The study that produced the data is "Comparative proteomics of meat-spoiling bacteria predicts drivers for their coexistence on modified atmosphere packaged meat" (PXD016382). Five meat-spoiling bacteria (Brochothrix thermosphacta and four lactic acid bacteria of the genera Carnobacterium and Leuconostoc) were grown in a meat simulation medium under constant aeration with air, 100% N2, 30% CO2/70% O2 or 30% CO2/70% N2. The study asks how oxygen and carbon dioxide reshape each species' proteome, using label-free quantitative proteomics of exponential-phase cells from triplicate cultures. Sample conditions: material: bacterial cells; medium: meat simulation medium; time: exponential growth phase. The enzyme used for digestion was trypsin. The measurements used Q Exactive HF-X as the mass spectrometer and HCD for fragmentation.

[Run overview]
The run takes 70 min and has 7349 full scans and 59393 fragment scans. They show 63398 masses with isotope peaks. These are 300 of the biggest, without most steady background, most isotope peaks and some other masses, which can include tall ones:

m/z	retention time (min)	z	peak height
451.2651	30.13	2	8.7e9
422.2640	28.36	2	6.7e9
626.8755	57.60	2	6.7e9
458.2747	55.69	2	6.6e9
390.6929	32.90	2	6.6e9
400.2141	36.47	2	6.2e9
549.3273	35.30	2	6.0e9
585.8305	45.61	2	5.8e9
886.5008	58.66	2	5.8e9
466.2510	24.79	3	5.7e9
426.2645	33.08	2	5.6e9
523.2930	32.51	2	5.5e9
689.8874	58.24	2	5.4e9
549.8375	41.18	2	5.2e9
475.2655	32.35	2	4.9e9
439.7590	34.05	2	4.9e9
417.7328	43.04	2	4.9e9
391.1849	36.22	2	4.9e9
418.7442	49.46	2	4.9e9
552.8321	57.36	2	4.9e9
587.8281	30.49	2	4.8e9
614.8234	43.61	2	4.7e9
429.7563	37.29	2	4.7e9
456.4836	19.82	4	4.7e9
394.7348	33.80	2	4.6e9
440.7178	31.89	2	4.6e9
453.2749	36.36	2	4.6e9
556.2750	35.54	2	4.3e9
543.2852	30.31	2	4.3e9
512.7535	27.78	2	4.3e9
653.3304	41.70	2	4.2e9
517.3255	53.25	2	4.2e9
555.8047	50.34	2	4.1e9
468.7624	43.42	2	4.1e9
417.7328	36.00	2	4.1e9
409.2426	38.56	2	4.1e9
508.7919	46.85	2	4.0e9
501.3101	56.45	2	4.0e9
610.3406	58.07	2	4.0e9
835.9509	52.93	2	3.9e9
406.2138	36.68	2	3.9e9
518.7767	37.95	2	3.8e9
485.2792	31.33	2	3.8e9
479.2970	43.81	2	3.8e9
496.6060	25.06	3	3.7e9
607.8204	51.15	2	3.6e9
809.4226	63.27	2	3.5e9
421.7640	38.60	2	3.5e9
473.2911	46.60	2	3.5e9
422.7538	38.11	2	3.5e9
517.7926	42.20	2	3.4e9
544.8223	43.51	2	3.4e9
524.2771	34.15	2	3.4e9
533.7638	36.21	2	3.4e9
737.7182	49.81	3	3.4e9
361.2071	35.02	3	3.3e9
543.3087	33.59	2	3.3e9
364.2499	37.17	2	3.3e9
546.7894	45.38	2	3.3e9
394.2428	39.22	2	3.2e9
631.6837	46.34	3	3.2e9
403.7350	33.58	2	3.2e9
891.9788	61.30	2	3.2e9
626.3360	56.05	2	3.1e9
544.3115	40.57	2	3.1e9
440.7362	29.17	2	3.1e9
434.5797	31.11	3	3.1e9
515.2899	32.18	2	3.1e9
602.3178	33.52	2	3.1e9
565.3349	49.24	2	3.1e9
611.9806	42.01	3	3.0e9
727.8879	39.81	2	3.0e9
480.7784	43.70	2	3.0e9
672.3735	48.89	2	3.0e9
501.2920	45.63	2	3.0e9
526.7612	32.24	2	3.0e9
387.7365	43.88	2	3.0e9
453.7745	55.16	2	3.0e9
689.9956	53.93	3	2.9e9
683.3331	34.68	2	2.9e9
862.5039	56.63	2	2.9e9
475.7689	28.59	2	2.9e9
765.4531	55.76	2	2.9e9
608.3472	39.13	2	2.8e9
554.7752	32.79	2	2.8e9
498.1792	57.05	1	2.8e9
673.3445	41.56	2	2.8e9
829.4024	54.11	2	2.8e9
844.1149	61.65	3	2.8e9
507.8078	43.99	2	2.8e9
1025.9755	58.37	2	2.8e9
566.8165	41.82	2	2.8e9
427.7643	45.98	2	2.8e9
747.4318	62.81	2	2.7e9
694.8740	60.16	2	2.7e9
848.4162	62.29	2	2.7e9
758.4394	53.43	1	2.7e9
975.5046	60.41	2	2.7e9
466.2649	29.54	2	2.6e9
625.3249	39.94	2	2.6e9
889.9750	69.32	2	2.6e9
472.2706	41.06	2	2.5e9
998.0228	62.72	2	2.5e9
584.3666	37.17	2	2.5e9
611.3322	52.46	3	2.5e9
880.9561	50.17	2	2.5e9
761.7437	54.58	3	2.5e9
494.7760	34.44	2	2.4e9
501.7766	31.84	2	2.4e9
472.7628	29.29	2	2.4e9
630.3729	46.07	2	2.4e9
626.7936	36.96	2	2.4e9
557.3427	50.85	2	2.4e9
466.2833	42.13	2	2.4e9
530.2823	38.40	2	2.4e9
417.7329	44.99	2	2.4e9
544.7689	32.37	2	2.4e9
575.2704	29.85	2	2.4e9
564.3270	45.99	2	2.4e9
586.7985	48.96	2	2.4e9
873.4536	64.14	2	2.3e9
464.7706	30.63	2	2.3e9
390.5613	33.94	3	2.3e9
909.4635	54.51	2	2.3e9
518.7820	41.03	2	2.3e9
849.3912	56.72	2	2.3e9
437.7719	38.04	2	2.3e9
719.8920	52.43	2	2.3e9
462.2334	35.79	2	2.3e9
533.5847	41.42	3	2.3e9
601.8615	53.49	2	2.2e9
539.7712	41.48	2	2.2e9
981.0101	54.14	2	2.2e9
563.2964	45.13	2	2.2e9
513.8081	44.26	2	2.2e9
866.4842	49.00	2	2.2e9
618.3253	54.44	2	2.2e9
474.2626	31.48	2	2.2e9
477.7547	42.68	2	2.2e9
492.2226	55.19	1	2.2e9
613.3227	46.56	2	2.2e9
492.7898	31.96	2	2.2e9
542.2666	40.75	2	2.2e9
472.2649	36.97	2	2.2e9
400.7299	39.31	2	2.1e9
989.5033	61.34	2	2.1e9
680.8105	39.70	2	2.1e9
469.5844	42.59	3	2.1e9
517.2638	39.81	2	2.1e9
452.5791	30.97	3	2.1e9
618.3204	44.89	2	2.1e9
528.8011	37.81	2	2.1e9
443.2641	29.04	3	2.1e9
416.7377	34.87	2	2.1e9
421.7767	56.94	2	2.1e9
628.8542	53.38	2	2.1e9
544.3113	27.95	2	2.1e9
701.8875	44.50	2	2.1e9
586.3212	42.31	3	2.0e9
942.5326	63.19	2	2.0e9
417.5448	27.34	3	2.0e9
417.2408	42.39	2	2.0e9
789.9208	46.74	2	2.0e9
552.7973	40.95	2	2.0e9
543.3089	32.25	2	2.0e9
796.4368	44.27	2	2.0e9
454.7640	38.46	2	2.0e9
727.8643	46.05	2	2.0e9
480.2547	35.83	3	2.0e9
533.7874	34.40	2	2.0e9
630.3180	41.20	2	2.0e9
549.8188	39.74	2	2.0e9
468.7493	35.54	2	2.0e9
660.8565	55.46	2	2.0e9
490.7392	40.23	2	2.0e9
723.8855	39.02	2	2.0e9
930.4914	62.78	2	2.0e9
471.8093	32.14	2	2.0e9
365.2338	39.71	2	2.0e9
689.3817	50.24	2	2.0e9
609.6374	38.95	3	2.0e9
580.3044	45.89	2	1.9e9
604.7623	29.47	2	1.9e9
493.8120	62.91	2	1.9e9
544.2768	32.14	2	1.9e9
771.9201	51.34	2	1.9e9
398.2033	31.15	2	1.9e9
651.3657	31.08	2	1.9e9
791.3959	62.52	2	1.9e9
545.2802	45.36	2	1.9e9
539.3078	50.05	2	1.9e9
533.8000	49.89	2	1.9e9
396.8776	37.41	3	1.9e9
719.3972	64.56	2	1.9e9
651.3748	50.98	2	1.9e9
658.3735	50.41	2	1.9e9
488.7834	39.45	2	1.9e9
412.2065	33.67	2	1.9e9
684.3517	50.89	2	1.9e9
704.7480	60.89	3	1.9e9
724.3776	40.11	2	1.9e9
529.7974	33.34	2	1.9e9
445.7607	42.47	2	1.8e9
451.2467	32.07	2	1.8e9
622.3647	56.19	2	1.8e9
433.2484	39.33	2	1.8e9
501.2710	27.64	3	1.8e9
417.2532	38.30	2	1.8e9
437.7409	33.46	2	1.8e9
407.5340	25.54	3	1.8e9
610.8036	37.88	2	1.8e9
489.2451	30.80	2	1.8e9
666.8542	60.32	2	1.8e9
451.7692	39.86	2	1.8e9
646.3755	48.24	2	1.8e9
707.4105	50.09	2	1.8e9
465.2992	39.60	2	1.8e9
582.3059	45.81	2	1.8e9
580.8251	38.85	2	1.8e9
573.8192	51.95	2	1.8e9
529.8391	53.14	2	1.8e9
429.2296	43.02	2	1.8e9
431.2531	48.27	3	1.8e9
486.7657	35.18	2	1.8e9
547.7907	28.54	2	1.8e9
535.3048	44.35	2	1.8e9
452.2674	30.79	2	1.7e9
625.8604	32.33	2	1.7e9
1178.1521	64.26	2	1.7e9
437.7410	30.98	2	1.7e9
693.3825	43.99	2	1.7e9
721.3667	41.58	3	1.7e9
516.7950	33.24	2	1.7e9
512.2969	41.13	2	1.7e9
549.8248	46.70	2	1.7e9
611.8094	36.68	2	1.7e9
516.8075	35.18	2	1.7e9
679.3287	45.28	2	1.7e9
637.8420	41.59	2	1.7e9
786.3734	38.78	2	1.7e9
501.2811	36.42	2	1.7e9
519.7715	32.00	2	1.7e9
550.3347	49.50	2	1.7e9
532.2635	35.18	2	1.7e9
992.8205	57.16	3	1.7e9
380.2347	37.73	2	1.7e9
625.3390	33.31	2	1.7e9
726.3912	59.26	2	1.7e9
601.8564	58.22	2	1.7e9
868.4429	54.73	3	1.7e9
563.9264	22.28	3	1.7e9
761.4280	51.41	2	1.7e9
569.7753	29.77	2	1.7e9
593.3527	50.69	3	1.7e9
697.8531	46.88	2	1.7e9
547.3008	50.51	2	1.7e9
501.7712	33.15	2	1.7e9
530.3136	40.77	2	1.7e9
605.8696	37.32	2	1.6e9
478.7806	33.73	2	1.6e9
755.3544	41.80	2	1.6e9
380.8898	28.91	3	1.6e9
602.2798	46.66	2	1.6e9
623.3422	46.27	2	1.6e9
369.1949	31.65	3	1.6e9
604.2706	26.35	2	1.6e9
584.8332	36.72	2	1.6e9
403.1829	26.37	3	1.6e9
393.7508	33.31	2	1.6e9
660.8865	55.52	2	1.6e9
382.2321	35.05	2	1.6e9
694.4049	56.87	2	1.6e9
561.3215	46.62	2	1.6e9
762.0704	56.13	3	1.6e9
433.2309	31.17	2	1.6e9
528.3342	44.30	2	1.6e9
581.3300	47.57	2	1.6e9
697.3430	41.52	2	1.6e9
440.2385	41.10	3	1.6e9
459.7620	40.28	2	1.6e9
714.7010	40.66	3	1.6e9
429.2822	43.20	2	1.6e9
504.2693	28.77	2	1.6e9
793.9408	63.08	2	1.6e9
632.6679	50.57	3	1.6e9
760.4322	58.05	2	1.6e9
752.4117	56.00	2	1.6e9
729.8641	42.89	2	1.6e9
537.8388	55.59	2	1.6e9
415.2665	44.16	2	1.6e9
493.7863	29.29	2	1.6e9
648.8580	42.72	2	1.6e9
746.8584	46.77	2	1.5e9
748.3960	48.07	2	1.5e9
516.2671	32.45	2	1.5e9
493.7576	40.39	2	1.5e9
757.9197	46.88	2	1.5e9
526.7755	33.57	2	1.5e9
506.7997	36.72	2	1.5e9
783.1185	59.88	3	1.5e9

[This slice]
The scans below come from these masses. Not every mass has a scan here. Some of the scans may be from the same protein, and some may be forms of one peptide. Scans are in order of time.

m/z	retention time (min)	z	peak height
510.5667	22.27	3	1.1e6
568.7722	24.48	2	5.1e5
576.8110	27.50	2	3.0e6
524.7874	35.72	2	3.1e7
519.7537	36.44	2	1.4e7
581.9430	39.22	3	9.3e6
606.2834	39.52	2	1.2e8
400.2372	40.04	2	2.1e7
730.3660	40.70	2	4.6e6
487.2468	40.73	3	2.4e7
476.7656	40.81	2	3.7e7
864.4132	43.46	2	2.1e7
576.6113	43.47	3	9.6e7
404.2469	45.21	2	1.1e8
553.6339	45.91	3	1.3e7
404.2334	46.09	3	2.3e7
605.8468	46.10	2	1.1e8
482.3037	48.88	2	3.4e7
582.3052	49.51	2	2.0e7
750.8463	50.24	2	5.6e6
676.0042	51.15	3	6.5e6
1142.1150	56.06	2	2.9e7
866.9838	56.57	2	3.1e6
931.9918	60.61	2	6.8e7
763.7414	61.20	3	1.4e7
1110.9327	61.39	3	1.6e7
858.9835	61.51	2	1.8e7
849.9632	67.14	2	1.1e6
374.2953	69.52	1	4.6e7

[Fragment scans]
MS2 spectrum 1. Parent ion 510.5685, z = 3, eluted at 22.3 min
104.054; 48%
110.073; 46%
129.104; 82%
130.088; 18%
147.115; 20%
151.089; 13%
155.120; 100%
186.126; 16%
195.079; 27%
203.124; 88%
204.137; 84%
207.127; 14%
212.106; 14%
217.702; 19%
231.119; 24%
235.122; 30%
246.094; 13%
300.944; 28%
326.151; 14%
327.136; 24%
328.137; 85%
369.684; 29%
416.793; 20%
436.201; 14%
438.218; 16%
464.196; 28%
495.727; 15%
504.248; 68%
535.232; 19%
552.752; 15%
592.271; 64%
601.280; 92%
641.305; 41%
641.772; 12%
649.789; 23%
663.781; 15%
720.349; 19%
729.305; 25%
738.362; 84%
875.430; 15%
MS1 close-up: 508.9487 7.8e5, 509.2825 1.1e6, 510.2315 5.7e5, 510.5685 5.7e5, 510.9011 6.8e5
Candidate: unassigned

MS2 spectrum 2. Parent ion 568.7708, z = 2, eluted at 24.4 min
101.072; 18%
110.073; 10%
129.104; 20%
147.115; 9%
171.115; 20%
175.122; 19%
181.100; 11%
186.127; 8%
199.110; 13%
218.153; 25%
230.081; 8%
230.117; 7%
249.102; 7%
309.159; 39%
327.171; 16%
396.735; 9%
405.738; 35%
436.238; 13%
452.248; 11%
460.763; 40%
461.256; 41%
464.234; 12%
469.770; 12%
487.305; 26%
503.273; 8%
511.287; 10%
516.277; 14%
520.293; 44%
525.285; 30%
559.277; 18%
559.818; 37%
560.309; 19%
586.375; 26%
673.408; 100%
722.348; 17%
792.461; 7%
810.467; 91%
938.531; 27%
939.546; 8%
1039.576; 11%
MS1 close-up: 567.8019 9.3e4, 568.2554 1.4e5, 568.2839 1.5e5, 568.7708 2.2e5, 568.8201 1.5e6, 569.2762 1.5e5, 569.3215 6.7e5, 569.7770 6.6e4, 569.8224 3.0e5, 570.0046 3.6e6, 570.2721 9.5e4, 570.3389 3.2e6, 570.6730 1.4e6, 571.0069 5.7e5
Candidate: NDGKYPEDAK (confidence 0.80); else another sequence or form (confidence 0.20)
Source protein: Trehalose operon repressor (treR, A0A9Q3XUJ2), if the peptide is right
Identified fragments: {"y1-H2O": 129.104, "y1": 147.115, "y2": 218.153, "b2": 230.081, "y5": 559.277, "y6": 722.348}

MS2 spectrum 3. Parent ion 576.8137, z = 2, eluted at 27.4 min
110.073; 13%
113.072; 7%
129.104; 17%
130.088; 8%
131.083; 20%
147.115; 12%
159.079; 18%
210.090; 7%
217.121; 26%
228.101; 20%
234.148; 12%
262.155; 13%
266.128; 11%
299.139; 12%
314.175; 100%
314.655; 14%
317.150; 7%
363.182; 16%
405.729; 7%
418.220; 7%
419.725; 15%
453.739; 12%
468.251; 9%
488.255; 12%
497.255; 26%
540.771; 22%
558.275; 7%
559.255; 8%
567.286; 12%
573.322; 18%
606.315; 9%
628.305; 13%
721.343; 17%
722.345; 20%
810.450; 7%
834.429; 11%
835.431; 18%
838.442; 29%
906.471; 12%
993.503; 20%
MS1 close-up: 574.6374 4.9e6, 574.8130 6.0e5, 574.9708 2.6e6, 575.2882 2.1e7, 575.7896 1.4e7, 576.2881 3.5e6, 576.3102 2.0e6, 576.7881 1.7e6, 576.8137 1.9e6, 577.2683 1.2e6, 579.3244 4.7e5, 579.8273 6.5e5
Candidate: no confident match

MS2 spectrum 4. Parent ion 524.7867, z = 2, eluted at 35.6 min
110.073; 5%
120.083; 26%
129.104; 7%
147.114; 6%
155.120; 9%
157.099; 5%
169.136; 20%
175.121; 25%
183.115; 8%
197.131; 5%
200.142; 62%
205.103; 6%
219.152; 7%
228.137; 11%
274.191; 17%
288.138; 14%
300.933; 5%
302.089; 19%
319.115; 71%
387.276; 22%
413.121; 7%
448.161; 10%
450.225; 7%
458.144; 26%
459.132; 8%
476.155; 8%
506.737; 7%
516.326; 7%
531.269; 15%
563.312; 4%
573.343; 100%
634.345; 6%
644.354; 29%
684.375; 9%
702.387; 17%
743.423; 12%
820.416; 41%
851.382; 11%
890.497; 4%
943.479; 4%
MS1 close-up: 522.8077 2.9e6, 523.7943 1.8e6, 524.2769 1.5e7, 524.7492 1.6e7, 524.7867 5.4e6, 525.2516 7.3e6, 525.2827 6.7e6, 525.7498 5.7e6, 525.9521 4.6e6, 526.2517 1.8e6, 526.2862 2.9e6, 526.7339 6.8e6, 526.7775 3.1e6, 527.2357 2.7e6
Candidate: GTFVINQNR (confidence 0.99)
Source protein: Trehalose operon repressor (treR, A0A9Q3XUJ2)
Identified fragments: {"immonium F": 120.083, "y1": 175.121, "b3-H2O": 288.138, "y4": 531.269, "y5": 644.354, "y6": 743.423, "y7": 890.497}
Looks chimeric with: NIGEALSSEK (2+, m/z 524.27): y1 147.114, b2 228.137, y4 450.225, y5 563.312, y6 634.345, y8 820.416

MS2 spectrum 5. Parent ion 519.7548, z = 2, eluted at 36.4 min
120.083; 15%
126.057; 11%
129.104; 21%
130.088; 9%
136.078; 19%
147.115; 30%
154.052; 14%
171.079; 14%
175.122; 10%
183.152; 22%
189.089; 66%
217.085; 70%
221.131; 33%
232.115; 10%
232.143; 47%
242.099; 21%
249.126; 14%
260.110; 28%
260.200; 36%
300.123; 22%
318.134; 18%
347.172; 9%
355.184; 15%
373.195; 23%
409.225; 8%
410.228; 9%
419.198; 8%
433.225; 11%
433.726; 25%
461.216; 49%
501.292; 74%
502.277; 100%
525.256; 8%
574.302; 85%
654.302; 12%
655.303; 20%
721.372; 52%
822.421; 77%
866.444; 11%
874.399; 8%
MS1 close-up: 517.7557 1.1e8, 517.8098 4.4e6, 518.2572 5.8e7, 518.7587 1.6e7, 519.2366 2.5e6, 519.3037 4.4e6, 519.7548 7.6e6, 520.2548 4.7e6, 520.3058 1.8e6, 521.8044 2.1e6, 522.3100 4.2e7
Candidate: SETFLNDGR (confidence 0.99)
Source protein: Trehalose operon repressor (treR, A0A9Q3XUJ2)
Identified fragments: {"immonium F": 120.083, "y1": 175.122, "a2": 189.089, "b2": 217.085, "TF-CO internal": 221.131, "y2": 232.143, "TF internal": 249.126, "b3-H2O": 300.123, "b3": 318.134, "y3": 347.172, "y4": 461.216, "y5": 574.302, "y6": 721.372, "y7": 822.421}

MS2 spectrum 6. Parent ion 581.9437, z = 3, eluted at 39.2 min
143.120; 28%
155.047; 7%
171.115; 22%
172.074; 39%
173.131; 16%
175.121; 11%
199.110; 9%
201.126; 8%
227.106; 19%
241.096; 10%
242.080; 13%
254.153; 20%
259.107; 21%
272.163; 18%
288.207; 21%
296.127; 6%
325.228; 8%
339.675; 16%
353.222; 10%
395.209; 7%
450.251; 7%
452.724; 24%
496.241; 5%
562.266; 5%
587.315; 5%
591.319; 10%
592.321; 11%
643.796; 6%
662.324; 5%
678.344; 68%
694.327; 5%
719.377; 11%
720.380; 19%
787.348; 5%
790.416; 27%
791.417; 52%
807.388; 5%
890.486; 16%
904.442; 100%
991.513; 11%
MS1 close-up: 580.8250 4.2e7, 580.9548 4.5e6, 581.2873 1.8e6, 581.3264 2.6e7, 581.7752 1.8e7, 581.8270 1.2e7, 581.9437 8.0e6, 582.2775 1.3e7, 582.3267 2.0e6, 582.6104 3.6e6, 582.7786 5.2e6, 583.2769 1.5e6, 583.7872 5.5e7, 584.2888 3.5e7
Candidate: VAGETYFM[Oxidation]NQHGFAR (confidence 0.90)
Source protein: Aldose 1-epimerase family protein (C122C_1214, A0A9Q3SYF7)
Identified fragments: {"a2": 143.120, "b2": 171.115, "y1": 175.121, "y4": 450.251, "y9²⁺": 562.266, "y5": 587.315, "y10²⁺": 643.796, "y11-CH4SO²⁺": 662.324, "y11²⁺": 694.327, "y13²⁺": 787.348}
Looks chimeric with: GLTVAQSTDLR (2+, m/z 580.83): b3 272.163, y2 288.207, y5 591.319, y6 719.377, y7 790.416

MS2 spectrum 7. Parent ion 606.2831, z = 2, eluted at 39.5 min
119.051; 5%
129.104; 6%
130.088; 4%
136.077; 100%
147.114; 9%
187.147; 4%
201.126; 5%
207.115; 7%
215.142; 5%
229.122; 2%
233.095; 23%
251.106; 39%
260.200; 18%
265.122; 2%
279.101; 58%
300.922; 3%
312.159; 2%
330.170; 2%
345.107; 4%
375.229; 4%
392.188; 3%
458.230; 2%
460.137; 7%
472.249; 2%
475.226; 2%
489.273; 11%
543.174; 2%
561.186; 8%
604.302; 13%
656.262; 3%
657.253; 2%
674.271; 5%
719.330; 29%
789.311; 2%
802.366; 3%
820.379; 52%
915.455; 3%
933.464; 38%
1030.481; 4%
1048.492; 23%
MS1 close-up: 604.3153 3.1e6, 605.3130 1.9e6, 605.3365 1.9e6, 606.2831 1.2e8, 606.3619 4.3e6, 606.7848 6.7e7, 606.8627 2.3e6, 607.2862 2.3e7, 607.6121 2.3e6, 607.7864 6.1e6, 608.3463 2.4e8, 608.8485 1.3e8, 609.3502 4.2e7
Candidate: YDLTDDNDLK (confidence 0.99)
Source protein: Aldose 1-epimerase family protein (C122C_1214, A0A9Q3SYF7)
Identified fragments: {"y1-H2O": 129.104, "y1-NH3": 130.088, "immonium Y": 136.077, "y1": 147.114, "LT-CO internal": 187.147, "DL-CO internal": 201.126, "LT internal": 215.142, "DL internal": 229.122, "a2": 251.106, "y2": 260.200, "b2": 279.101, "DLT-H2O internal": 312.159, "DLT internal": 330.170, "DDN internal": 345.107, "y3": 375.229, "b3": 392.188, "y8-H2O²⁺": 458.230, "DDND internal": 460.137, "y4-NH3": 472.249, "b4-H2O": 475.226, "y4": 489.273, "y5": 604.302, "y6": 719.330, "y7-H2O": 802.366, "y7": 820.379, "y8-H2O": 915.455, "y8": 933.464, "y9-H2O": 1030.481, "y9": 1048.492}

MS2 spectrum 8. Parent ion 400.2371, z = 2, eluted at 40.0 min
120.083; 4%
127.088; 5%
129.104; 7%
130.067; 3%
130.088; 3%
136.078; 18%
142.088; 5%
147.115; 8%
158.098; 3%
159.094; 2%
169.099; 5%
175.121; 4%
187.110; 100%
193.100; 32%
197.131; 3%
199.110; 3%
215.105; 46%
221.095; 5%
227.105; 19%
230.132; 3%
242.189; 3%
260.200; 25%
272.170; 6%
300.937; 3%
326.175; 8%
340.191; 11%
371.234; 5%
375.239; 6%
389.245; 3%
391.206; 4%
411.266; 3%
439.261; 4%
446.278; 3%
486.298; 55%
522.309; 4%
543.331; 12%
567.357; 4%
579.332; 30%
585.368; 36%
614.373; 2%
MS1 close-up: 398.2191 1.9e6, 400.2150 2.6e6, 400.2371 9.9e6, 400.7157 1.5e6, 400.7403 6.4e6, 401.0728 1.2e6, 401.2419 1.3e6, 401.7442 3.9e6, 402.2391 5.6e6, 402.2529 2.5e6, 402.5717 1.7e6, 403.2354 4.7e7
Candidate: DVVPEIK (confidence 0.99)
Source protein: Trehalose operon repressor (treR, A0A9Q3XUJ2)
Identified fragments: {"y1-H2O": 129.104, "y1-NH3": 130.088, "y1": 147.115, "a2": 187.110, "VP internal": 197.131, "PE-CO internal": 199.110, "b2": 215.105, "PE internal": 227.105, "y2-H2O": 242.189, "y2": 260.200, "VPE internal": 326.175, "PEI internal": 340.191, "y3-H2O": 371.234, "y3": 389.245, "VPEI internal": 439.261, "y4": 486.298, "y5-H2O": 567.357, "y5": 585.368}

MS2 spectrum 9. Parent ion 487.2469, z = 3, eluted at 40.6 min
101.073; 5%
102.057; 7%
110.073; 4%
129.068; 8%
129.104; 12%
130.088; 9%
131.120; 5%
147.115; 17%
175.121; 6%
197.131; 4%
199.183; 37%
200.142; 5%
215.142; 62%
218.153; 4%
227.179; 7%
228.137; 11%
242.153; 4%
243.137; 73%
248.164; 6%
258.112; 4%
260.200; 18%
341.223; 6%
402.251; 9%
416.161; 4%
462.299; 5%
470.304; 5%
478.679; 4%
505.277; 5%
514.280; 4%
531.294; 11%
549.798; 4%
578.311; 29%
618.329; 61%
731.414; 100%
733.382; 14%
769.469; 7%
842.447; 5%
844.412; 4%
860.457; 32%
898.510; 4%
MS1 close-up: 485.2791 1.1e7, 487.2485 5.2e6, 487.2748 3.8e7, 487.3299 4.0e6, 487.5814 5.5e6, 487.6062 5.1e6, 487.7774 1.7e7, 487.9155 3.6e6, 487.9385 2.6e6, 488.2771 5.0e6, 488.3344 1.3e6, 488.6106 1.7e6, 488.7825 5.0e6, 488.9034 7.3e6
Candidate: QEDYHDDAIILK (confidence 0.90)
Source protein: Aldose 1-epimerase family protein (C122C_1214, A0A9Q3SYF7)
Identified fragments: {"a1": 101.073, "immonium E": 102.057, "immonium H": 110.073, "y1-H2O": 129.104, "y1-NH3": 130.088, "y1": 147.115, "b2": 258.112, "y2": 260.200, "b8-H2O²⁺": 478.679}

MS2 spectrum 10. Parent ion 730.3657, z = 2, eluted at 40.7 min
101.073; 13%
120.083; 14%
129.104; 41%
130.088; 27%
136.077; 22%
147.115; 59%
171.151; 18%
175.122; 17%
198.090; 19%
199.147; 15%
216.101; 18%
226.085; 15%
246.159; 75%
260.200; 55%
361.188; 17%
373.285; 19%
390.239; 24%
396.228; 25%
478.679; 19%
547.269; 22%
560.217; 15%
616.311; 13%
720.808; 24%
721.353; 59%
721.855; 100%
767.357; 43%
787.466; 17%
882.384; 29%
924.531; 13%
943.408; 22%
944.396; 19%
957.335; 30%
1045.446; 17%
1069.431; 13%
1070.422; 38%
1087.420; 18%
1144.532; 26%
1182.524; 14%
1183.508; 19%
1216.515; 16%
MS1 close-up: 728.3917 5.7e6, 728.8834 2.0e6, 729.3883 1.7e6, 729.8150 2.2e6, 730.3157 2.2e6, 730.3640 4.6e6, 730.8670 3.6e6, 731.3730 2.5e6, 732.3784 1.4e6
Candidate: QEDYHDDAIILK (confidence 0.90)
Source protein: Aldose 1-epimerase family protein (C122C_1214, A0A9Q3SYF7)
Identified fragments: {"a1": 101.073, "y1-H2O": 129.104, "y1-NH3": 130.088, "immonium Y": 136.077, "y1": 147.115, "y2": 260.200, "y3": 373.285, "b8-H2O²⁺": 478.679, "precursor-NH3²⁺": 721.855, "y7": 787.466, "y8": 924.531, "b8-NH3": 957.335, "b9-H2O": 1069.431, "b9-NH3": 1070.422, "b10-H2O": 1182.524, "b10-NH3": 1183.508}
Looks chimeric with: QNGNYDGYWDAR (2+, m/z 729.82): y1 175.122, y2 246.159, y3 361.188, y4 547.269, y6 767.357, y7 882.384, y8 1045.446, y10 1216.515

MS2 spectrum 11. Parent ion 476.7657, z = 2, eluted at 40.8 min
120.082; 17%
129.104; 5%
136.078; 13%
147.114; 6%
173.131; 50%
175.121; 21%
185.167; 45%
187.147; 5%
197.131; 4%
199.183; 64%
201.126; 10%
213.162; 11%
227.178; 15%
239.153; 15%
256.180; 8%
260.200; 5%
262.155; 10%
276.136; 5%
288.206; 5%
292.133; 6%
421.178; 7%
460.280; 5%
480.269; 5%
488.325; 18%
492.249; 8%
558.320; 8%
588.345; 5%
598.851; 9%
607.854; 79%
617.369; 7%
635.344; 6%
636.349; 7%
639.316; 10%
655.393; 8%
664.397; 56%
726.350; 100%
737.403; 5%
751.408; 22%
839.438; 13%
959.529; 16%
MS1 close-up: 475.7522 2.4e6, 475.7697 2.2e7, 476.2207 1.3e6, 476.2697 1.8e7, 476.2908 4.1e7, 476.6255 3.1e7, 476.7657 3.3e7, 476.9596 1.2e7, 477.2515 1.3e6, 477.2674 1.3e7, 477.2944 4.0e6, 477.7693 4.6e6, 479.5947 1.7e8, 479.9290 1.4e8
Candidate: IISFTESR (confidence 0.99)
Source protein: Trehalose operon repressor (treR, A0A9Q3XUJ2)
Identified fragments: {"immonium F": 120.082, "y1": 175.121, "a2": 199.183, "b2": 227.178, "y2": 262.155, "y4": 492.249, "y5": 639.316, "y6": 726.350, "y7": 839.438}

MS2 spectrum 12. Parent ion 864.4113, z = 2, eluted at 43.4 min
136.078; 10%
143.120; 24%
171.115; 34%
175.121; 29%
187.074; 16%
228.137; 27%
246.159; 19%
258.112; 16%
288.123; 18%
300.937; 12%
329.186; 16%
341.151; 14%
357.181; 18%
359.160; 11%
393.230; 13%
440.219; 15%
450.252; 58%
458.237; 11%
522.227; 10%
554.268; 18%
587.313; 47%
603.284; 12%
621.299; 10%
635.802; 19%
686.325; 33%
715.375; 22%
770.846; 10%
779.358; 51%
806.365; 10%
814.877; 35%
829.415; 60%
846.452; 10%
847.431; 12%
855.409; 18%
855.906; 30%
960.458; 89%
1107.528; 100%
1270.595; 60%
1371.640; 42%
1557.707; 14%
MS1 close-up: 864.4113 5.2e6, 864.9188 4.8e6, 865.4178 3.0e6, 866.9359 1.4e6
Compared with scan 6, the neutral mass is about 16.00 Da lighter. The peaks in common include scan 6's b2, y1, y4 and y5. Shifted by that mass, divided by the ion's charge: scan 6's y9²⁺ to 554.268, y10²⁺ to 635.802, y11²⁺ to 686.325, y13²⁺ to 779.358.
Candidate: VAGETYFMNQHGFAR (confidence 0.99)
Source protein: Aldose 1-epimerase family protein (C122C_1214, A0A9Q3SYF7)
Identified fragments: {"immonium Y": 136.078, "a2": 143.120, "b2": 171.115, "y1": 175.121, "GE internal": 187.074, "b3": 228.137, "y2": 246.159, "AGE internal": 258.112, "GET internal": 288.123, "a4": 329.186, "b4": 357.181, "AGET internal": 359.160, "y3": 393.230, "b5-H2O": 440.219, "y4": 450.252, "y9²⁺": 554.268, "y5": 587.313, "b6-H2O": 603.284, "b6": 621.299, "y10²⁺": 635.802, "y11²⁺": 686.325, "y6": 715.375, "y13-NH3²⁺": 770.846, "y13²⁺": 779.358, "y14-NH3²⁺": 806.365, "y14²⁺": 814.877, "y7": 829.415, "precursor-H2O²⁺": 855.409, "precursor-NH3²⁺": 855.906, "y8": 960.458, "y9": 1107.528, "y10": 1270.595, "y11": 1371.640, "y13": 1557.707}

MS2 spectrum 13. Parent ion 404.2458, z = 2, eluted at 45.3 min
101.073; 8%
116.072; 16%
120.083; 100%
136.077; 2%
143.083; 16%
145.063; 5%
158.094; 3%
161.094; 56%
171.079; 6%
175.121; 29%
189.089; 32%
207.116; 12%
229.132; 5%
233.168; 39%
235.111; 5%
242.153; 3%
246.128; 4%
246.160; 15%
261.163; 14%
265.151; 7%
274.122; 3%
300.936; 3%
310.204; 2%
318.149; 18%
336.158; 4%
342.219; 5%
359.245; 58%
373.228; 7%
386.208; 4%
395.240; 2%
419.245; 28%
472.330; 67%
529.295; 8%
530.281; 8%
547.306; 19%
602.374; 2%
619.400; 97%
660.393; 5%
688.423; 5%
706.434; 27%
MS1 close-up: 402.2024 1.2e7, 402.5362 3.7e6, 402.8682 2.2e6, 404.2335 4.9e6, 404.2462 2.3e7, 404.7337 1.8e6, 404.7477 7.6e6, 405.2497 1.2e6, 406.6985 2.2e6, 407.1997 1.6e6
Candidate: TSFLLAR (confidence 0.99)
Source protein: Aldose 1-epimerase family protein (C122C_1214, A0A9Q3SYF7)
Identified fragments: {"immonium F": 120.083, "y1-NH3": 158.094, "a2": 161.094, "b2-H2O": 171.079, "y1": 175.121, "b2": 189.089, "SF-CO internal": 207.116, "y2-NH3": 229.132, "FL-CO internal": 233.168, "SF internal": 235.111, "y2": 246.160, "FL internal": 261.163, "y5²⁺": 310.204, "b3-H2O": 318.149, "b3": 336.158, "y3-NH3": 342.219, "y3": 359.245, "precursor-H2O²⁺": 395.240, "y4": 472.330, "y5-NH3": 602.374, "y5": 619.400, "y6-H2O": 688.423, "y6": 706.434}

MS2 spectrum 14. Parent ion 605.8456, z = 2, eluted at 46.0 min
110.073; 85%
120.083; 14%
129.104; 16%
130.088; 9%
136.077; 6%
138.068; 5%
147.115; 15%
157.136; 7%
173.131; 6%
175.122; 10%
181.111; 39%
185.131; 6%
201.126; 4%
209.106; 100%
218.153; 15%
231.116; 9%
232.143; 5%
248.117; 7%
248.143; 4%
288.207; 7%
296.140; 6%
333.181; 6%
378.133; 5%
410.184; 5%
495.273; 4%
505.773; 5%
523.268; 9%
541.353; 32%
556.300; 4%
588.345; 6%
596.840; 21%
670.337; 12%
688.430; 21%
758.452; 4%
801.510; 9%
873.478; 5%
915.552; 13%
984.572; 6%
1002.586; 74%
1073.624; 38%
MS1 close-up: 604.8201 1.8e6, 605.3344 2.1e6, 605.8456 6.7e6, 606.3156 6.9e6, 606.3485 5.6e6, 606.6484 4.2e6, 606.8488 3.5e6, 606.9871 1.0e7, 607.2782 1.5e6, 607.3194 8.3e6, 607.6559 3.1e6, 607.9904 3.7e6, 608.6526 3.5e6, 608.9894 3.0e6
Candidate: HASNLFPIVGR (confidence 0.99)
Source protein: Aldose 1-epimerase family protein (C122C_1214, A0A9Q3SYF7)
Identified fragments: {"immonium H": 110.073, "immonium F": 120.083, "y1": 175.122, "a2": 181.111, "b2": 209.106, "y2": 232.143, "b3": 296.140, "b4": 410.184, "a5": 495.273, "b5": 523.268, "y5": 541.353, "precursor-H2O²⁺": 596.840, "b6": 670.337, "y6": 688.430, "y7": 801.510, "y8": 915.552, "y9-H2O": 984.572, "y9": 1002.586, "y10": 1073.624}

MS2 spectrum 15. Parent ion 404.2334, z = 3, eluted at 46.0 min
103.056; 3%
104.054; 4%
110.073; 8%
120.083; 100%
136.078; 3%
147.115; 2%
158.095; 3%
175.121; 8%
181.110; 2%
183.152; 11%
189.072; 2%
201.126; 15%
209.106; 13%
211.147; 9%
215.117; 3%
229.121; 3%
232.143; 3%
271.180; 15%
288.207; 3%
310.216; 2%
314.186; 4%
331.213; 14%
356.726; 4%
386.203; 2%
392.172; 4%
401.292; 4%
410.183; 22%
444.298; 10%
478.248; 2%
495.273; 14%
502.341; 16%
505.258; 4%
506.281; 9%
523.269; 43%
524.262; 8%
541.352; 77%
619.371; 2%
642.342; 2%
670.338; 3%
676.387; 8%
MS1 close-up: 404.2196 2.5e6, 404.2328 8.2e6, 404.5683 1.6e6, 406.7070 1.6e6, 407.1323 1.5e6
Same neutral mass as scan 14, in a different charge state and at about the same time. The peaks in common include scan 14's b2, b4, b5, b6, y1, y2 and y5.
Candidate: HASNLFPIVGR (confidence 0.99)
Source protein: Aldose 1-epimerase family protein (C122C_1214, A0A9Q3SYF7)
Identified fragments: {"immonium H": 110.073, "immonium F": 120.083, "y1-NH3": 158.095, "y1": 175.121, "a2": 181.110, "PI-CO internal": 183.152, "b2": 209.106, "PI internal": 211.147, "y2-NH3": 215.117, "y2": 232.143, "y5²⁺": 271.180, "PIV internal": 310.216, "y3-NH3": 314.186, "y3": 331.213, "b4-H2O": 392.172, "b4": 410.183, "y4": 444.298, "a5": 495.273, "b5-H2O": 505.258, "b5": 523.269, "y5": 541.352, "a6": 642.342, "b6": 670.338}

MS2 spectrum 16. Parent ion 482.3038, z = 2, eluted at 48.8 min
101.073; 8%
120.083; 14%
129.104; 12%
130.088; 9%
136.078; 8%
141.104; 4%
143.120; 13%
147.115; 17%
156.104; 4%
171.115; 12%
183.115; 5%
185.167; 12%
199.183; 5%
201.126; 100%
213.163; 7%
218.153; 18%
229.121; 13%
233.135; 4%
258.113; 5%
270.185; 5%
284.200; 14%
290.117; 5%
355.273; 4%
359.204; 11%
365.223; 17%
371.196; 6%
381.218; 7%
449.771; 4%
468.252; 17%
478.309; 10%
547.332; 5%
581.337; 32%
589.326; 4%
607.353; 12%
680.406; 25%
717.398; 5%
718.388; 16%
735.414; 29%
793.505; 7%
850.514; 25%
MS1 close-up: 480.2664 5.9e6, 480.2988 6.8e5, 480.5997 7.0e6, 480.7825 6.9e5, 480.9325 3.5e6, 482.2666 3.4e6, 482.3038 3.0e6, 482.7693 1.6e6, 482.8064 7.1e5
Candidate: LGLVISYAK (confidence 0.99)
Source protein: Trehalose operon repressor (treR, A0A9Q3XUJ2)
Identified fragments: {"y1-H2O": 129.104, "y1-NH3": 130.088, "immonium Y": 136.078, "a2": 143.120, "y1": 147.115, "b2": 171.115, "LV-CO internal": 185.167, "y2-NH3": 201.126, "LV internal": 213.163, "y2": 218.153, "GLV internal": 270.185, "b3": 284.200, "y3": 381.218, "y4": 468.252, "y5": 581.337, "y6": 680.406, "y8": 850.514}
Looks chimeric with: DIQEIFAK (2+, m/z 482.27): b2 229.121, y3 365.223, y4 478.309, y5 607.353, y6 735.414

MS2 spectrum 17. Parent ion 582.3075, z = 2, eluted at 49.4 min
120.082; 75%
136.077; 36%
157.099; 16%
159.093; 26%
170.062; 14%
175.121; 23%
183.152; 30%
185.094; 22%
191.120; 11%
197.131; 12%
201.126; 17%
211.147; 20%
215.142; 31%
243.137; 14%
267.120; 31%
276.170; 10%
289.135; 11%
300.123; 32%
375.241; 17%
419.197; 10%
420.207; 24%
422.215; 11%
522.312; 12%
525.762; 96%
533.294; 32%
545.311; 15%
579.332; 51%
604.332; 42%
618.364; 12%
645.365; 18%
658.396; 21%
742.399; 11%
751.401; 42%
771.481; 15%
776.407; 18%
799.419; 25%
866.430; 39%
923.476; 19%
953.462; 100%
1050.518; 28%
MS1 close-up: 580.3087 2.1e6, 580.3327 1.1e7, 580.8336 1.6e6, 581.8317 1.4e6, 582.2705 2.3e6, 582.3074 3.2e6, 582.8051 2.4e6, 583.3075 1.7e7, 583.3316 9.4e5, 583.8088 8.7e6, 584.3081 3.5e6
Candidate: LPSDFALMNR (confidence 0.99)
Source protein: Trehalose operon repressor (treR, A0A9Q3XUJ2)
Identified fragments: {"immonium F": 120.082, "PS-CO internal": 157.099, "y1": 175.121, "a2": 183.152, "PS internal": 185.094, "b2": 211.147, "PSD internal": 300.123, "y3": 420.207, "y9²⁺": 525.762, "y4": 533.294, "y5": 604.332, "y6": 751.401, "y7": 866.430, "y8": 953.462, "y9": 1050.518}

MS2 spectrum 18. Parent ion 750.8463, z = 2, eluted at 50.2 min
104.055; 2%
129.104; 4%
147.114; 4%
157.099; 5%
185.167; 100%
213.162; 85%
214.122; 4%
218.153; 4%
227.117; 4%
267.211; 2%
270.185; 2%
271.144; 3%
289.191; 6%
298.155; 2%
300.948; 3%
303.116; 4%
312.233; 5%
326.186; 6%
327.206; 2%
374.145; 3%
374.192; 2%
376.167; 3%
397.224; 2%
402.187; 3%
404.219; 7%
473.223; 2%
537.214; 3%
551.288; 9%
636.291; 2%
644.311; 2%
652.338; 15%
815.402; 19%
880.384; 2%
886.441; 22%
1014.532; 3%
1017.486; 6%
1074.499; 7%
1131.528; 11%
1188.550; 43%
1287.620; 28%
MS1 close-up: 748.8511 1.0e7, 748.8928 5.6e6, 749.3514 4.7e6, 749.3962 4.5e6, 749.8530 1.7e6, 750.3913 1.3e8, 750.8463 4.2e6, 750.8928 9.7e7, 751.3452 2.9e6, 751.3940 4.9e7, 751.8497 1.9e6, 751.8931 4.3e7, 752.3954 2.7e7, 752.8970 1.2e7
Candidate: VAGETYFMNQHGF (confidence 0.60); else another sequence or form (confidence 0.40)
Source protein: Aldose 1-epimerase family protein (C122C_1214, A0A9Q3SYF7), if the peptide is right
Identified fragments: {"immonium M": 104.055, "y7": 880.384}

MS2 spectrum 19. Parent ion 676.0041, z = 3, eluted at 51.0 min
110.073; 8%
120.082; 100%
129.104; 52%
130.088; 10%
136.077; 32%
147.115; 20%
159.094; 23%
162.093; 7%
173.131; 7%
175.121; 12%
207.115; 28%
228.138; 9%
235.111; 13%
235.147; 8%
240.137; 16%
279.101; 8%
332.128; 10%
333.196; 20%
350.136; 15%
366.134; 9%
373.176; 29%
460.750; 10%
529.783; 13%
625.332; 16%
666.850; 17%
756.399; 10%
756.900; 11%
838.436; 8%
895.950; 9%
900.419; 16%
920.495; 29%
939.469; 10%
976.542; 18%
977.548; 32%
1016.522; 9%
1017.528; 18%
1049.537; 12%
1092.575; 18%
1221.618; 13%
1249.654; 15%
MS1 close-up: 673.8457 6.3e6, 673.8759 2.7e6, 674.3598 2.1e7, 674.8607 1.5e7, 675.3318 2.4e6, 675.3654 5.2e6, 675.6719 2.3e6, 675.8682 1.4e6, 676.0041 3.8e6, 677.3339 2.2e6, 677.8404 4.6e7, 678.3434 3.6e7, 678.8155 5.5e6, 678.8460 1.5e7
Candidate: FSDYYVSIEPEKLYDR selected as M+2 (confidence 0.90)
Source protein: Aldose 1-epimerase family protein (C122C_1214, A0A9Q3SYF7)
Identified fragments: {"immonium F": 120.082, "immonium Y": 136.077, "y1": 175.121, "a2": 207.115, "b2": 235.111, "DY internal": 279.101, "b3-H2O": 332.128, "b3": 350.136, "SDY internal": 366.134, "y7²⁺": 460.750, "y10²⁺": 625.332, "y12²⁺": 756.399, "y12²⁺ M+1": 756.900, "y7": 920.495, "y8": 1049.537, "y10": 1249.654}

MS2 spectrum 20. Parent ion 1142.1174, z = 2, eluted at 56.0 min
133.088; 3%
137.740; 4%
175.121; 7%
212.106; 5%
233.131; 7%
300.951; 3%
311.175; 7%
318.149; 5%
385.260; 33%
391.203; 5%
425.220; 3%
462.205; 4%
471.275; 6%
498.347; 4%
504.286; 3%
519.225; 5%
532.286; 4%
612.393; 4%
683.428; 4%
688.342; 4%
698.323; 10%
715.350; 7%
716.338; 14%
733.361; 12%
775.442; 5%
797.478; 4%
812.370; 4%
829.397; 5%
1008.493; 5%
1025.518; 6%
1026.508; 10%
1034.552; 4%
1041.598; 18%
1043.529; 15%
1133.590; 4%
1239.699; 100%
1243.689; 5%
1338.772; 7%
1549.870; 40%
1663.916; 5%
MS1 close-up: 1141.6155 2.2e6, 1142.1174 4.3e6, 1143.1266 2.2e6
Candidate: LTGPYSNPNVPTPFNANIPLR selected as M+1 (confidence 0.99)
Source protein: Aldose 1-epimerase family protein (C122C_1214, A0A9Q3SYF7)
Identified fragments: {"y1": 175.121, "NP internal": 212.106, "PNV internal": 311.175, "GPY internal": 318.149, "y3": 385.260, "NPNV internal": 425.220, "PYSN internal": 462.205, "y4": 498.347, "a5": 504.286, "b5": 532.286, "y5": 612.393, "y6": 683.428, "b7-H2O": 715.350, "b7-NH3": 716.338, "b7": 733.361, "y14²⁺": 775.442, "y7": 797.478, "b10-H2O": 1025.518, "b10-NH3": 1026.508, "y19²⁺": 1034.552, "y9": 1041.598, "b10": 1043.529, "y11": 1239.699, "y12": 1338.772, "y14": 1549.870, "y15": 1663.916}

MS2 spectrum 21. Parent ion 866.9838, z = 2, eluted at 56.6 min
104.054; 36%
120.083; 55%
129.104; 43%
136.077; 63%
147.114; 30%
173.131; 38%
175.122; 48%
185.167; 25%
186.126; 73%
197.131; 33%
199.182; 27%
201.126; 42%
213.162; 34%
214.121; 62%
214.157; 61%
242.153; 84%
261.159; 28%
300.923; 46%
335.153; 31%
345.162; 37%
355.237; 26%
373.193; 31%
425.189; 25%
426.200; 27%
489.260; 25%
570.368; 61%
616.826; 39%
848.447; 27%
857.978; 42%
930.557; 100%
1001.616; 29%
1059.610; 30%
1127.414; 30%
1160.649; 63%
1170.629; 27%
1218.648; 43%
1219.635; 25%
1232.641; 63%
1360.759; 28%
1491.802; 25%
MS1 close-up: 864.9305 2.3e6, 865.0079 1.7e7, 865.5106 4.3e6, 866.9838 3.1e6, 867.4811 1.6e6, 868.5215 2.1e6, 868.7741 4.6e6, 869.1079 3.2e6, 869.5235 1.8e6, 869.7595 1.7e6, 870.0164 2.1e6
Candidate: QLMSLTEPM[Oxidation]SIVVIR (confidence 0.90)
Source protein: Trehalose operon repressor (treR, A0A9Q3XUJ2)
Identified fragments: {"immonium M": 104.054, "y1": 175.122, "a2": 214.157, "b2": 242.153, "b3": 373.193, "precursor-H2O²⁺": 857.978, "y8": 930.557, "y9": 1059.610, "y10": 1160.649, "y12": 1360.759, "y13": 1491.802}

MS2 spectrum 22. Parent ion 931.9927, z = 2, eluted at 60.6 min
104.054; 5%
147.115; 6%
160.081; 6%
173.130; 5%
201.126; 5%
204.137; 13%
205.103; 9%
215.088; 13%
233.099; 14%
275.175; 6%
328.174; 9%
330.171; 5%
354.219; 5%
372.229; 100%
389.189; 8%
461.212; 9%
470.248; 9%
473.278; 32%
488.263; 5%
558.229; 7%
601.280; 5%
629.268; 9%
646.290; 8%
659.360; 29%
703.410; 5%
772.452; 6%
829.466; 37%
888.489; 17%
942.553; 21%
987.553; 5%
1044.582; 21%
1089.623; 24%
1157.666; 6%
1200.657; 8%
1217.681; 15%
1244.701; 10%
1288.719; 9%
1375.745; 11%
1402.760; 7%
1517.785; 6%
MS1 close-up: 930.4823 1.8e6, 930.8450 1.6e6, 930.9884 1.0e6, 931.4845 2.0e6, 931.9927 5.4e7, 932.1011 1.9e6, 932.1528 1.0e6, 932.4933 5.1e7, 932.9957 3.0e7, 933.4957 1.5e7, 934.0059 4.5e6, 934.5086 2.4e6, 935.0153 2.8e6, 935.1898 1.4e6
Candidate: MTLDNAQFLGIWTPAGK (confidence 0.99)
Source protein: Aldose 1-epimerase family protein (C122C_1214, A0A9Q3SYF7)
Identified fragments: {"immonium M": 104.054, "y1": 147.115, "y2": 204.137, "a2": 205.103, "b2-H2O": 215.088, "b2": 233.099, "y3": 275.175, "b3-H2O": 328.174, "TLD internal": 330.171, "y4-H2O": 354.219, "y4": 372.229, "b4": 461.212, "y5": 473.278, "b5-NH3": 558.229, "b6-NH3": 629.268, "b6": 646.290, "y6": 659.360, "y8": 829.466, "y9": 942.553, "y10": 1089.623, "y11-NH3": 1200.657, "y11": 1217.681, "y12": 1288.719, "y13": 1402.760, "y14": 1517.785}
Looks chimeric with: SIMGVMSLGVGQGADVTIK (2+, m/z 932.00): b2 201.126, b4 389.189, b5 488.263, y7 703.410, y9 888.489, y10 987.553, y11 1044.582, y12 1157.666, y13 1244.701, y14 1375.745

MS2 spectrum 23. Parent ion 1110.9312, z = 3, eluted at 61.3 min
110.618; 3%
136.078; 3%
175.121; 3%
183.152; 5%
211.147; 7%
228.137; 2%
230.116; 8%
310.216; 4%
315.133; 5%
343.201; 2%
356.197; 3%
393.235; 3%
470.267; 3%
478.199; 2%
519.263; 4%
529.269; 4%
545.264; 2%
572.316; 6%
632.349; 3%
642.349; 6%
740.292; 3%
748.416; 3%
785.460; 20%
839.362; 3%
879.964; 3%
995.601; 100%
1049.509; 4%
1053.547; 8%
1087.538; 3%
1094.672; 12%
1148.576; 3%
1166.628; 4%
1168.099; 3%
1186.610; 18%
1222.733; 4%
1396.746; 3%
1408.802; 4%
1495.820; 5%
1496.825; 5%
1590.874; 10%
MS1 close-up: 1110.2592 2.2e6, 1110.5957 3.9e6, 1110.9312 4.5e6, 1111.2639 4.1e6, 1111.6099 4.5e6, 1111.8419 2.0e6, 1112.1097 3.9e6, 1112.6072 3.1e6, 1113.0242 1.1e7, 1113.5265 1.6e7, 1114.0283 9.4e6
Candidate: TQLDAISDKDVPLVFDYGEQVPLPATEIVR selected as M+2 (confidence 0.90)
Source protein: Trehalose operon repressor (treR, A0A9Q3XUJ2)
Identified fragments: {"immonium Y": 136.078, "y1": 175.121, "PL-CO internal": 183.152, "PL internal": 211.147, "QV internal": 228.137, "b2": 230.116, "VPL internal": 310.216, "GEQ internal": 315.133, "b3": 343.201, "y7²⁺": 393.235, "YGEQ internal": 478.199, "b5": 529.269, "PLVFD internal": 572.316, "b6": 642.349, "b14²⁺": 748.416, "y7": 785.460, "y9": 995.601, "b10": 1087.538, "y10": 1094.672, "b11": 1186.610, "y11": 1222.733, "b13": 1396.746, "y13": 1408.802, "b14": 1495.820, "b14 M+1": 1496.825}

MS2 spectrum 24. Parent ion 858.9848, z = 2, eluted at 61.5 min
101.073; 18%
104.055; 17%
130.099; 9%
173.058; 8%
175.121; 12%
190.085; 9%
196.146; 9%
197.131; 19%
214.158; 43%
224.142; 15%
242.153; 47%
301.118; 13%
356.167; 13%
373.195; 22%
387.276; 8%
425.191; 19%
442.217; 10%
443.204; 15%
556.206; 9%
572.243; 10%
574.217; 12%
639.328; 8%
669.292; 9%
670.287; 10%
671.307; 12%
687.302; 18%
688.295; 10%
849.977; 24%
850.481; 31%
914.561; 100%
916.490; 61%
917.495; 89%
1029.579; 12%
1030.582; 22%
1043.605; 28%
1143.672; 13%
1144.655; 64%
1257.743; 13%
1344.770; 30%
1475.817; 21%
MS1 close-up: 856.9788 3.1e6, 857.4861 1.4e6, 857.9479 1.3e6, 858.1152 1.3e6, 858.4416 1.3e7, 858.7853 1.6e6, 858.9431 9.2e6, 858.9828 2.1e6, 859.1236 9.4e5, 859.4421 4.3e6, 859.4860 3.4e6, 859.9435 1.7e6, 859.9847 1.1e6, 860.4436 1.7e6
Relative to scan 21, the neutral mass is about 16.00 Da lighter. Recurring here: scan 21's b2, b3 and y1. Moved by the same mass: that scan's y8 to 914.561, y9 to 1043.605, y10 to 1144.655, y12 to 1344.770, y13 to 1475.817.
Candidate: QLMSLTEPMSIVVIR (confidence 0.99)
Source protein: Trehalose operon repressor (treR, A0A9Q3XUJ2)
Identified fragments: {"a1": 101.073, "immonium M": 104.055, "y1": 175.121, "a2": 214.158, "b2-H2O": 224.142, "b2": 242.153, "b3-NH3": 356.167, "b3": 373.195, "y3": 387.276, "b4-H2O": 442.217, "b4-NH3": 443.204, "precursor-H2O²⁺": 849.977, "precursor-H2O²⁺ M+1": 850.481, "y8": 914.561, "y9": 1043.605, "y10": 1144.655, "y11": 1257.743, "y12": 1344.770, "y13": 1475.817}
Looks chimeric with: DGQSDALIPMIDDVVK (2+, m/z 858.45): b2 173.058, b3 301.118, b6 574.217, b7 687.302, y8 916.490, y9 1029.579

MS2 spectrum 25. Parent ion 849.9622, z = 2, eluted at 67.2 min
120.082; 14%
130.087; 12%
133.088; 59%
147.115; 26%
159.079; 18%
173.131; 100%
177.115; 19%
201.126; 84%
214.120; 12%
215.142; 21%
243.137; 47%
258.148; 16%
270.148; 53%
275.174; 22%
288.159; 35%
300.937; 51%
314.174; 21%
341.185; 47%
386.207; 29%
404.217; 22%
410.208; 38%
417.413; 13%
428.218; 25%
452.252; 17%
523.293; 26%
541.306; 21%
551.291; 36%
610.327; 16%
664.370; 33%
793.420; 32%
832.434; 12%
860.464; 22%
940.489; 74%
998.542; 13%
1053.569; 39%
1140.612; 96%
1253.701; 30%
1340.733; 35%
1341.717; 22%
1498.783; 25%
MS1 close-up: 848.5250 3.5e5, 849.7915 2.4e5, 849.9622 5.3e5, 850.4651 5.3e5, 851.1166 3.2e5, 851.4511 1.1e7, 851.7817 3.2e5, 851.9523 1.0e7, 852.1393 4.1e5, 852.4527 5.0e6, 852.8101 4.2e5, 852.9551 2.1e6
Candidate: SLSASLSLFELFEQK (confidence 0.99)
Source protein: Trehalose operon repressor (treR, A0A9Q3XUJ2)
Identified fragments: {"immonium F": 120.082, "y1-NH3": 130.087, "y1": 147.115, "SA internal": 159.079, "a2": 173.131, "b2": 201.126, "EL-CO internal": 215.142, "EL internal": 243.137, "y2-NH3": 258.148, "b3-H2O": 270.148, "y2": 275.174, "b3": 288.159, "b4-H2O": 341.185, "y3-H2O": 386.207, "y3": 404.217, "b5-H2O": 428.218, "b6-H2O": 541.306, "y4": 551.291, "y5": 664.370, "y6": 793.420, "y7": 940.489, "y8": 1053.569, "y9": 1140.612, "y10": 1253.701, "y11": 1340.733, "y13": 1498.783}

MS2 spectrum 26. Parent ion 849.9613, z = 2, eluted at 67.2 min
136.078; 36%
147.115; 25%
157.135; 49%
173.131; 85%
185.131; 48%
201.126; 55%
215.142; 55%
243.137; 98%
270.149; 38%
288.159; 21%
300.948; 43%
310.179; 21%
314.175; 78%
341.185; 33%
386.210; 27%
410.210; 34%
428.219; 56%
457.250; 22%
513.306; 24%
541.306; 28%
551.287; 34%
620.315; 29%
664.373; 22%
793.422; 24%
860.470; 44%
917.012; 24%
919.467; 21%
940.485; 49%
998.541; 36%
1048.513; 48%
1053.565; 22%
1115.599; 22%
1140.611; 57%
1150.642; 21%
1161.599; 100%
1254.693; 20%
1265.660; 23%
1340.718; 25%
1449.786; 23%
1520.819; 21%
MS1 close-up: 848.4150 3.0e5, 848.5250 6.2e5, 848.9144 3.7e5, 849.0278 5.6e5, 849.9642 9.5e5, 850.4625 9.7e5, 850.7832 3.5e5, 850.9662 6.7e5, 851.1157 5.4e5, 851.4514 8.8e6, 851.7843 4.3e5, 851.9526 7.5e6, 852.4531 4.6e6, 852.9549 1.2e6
Same precursor as scan 25 and at about the same time. Recurring here: scan 25's y1, y4, y5, y6, y7, y8, y9 and y11.
Candidate: SLSASLSLFELFEQK (confidence 0.99)
Source protein: Trehalose operon repressor (treR, A0A9Q3XUJ2)
Identified fragments: {"y1": 147.115, "a2": 173.131, "b2": 201.126, "b3-H2O": 270.149, "b3": 288.159, "b4-H2O": 341.185, "y3-H2O": 386.210, "b5-H2O": 428.219, "b6-H2O": 541.306, "y4": 551.287, "y5": 664.373, "y6": 793.422, "y7": 940.485, "y8": 1053.565, "y9": 1140.611, "y11": 1340.718}

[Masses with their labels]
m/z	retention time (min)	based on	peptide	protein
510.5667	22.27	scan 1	no label	-
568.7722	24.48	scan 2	NDGKYPEDAK (uncertain)	treR, if the peptide is right
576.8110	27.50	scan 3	no label	-
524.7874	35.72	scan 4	GTFVINQNR	treR
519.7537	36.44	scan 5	SETFLNDGR	treR
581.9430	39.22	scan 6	VAGETYFM[Oxidation]NQHGFAR	Aldose 1-epimerase family protein (A0A9Q3SYF7)
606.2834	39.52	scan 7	YDLTDDNDLK	Aldose 1-epimerase family protein (A0A9Q3SYF7)
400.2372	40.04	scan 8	DVVPEIK	treR
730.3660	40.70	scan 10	QEDYHDDAIILK	Aldose 1-epimerase family protein (A0A9Q3SYF7)
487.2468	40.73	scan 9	QEDYHDDAIILK	Aldose 1-epimerase family protein (A0A9Q3SYF7)
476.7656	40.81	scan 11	IISFTESR	treR
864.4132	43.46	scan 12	VAGETYFMNQHGFAR	Aldose 1-epimerase family protein (A0A9Q3SYF7)
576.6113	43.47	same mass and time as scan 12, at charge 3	VAGETYFMNQHGFAR	Aldose 1-epimerase family protein (A0A9Q3SYF7)
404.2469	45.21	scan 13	TSFLLAR	Aldose 1-epimerase family protein (A0A9Q3SYF7)
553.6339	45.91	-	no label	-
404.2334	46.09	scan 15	HASNLFPIVGR	Aldose 1-epimerase family protein (A0A9Q3SYF7)
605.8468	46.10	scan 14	HASNLFPIVGR	Aldose 1-epimerase family protein (A0A9Q3SYF7)
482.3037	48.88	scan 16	LGLVISYAK	treR
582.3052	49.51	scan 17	LPSDFALMNR	treR
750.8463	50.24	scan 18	VAGETYFMNQHGF (uncertain)	Aldose 1-epimerase family protein (A0A9Q3SYF7), if the peptide is right
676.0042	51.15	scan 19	FSDYYVSIEPEKLYDR selected as M+2	Aldose 1-epimerase family protein (A0A9Q3SYF7)
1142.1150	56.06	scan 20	LTGPYSNPNVPTPFNANIPLR selected as M+1	Aldose 1-epimerase family protein (A0A9Q3SYF7)
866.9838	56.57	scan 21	QLMSLTEPM[Oxidation]SIVVIR	treR
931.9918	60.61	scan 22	MTLDNAQFLGIWTPAGK	Aldose 1-epimerase family protein (A0A9Q3SYF7)
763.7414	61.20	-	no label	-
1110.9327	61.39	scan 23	TQLDAISDKDVPLVFDYGEQVPLPATEIVR selected as M+2	treR
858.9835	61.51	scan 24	QLMSLTEPMSIVVIR	treR
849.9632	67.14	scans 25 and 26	SLSASLSLFELFEQK	treR
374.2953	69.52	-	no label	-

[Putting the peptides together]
- Scans 4, 5, 8, 11, 16, 17, 21, 23, 24, 25 and 26: 9 peptides of Trehalose operon repressor (treR, A0A9Q3XUJ2). These scans cover residues 26-35, 63-71, 95-124, 143-173 and 187-218 of its 233 residues. Scan 2 may belong here too.
- Scans 6, 7, 9, 10, 12, 13, 14, 15, 19, 20 and 22: 8 peptides of Aldose 1-epimerase family protein (C122C_1214, A0A9Q3SYF7). These scans cover residues 44-54, 62-76, 114-123, 156-171, 174-194, 197-208, 214-220 and 229-245 of its 292 residues. Scan 18 may belong here too.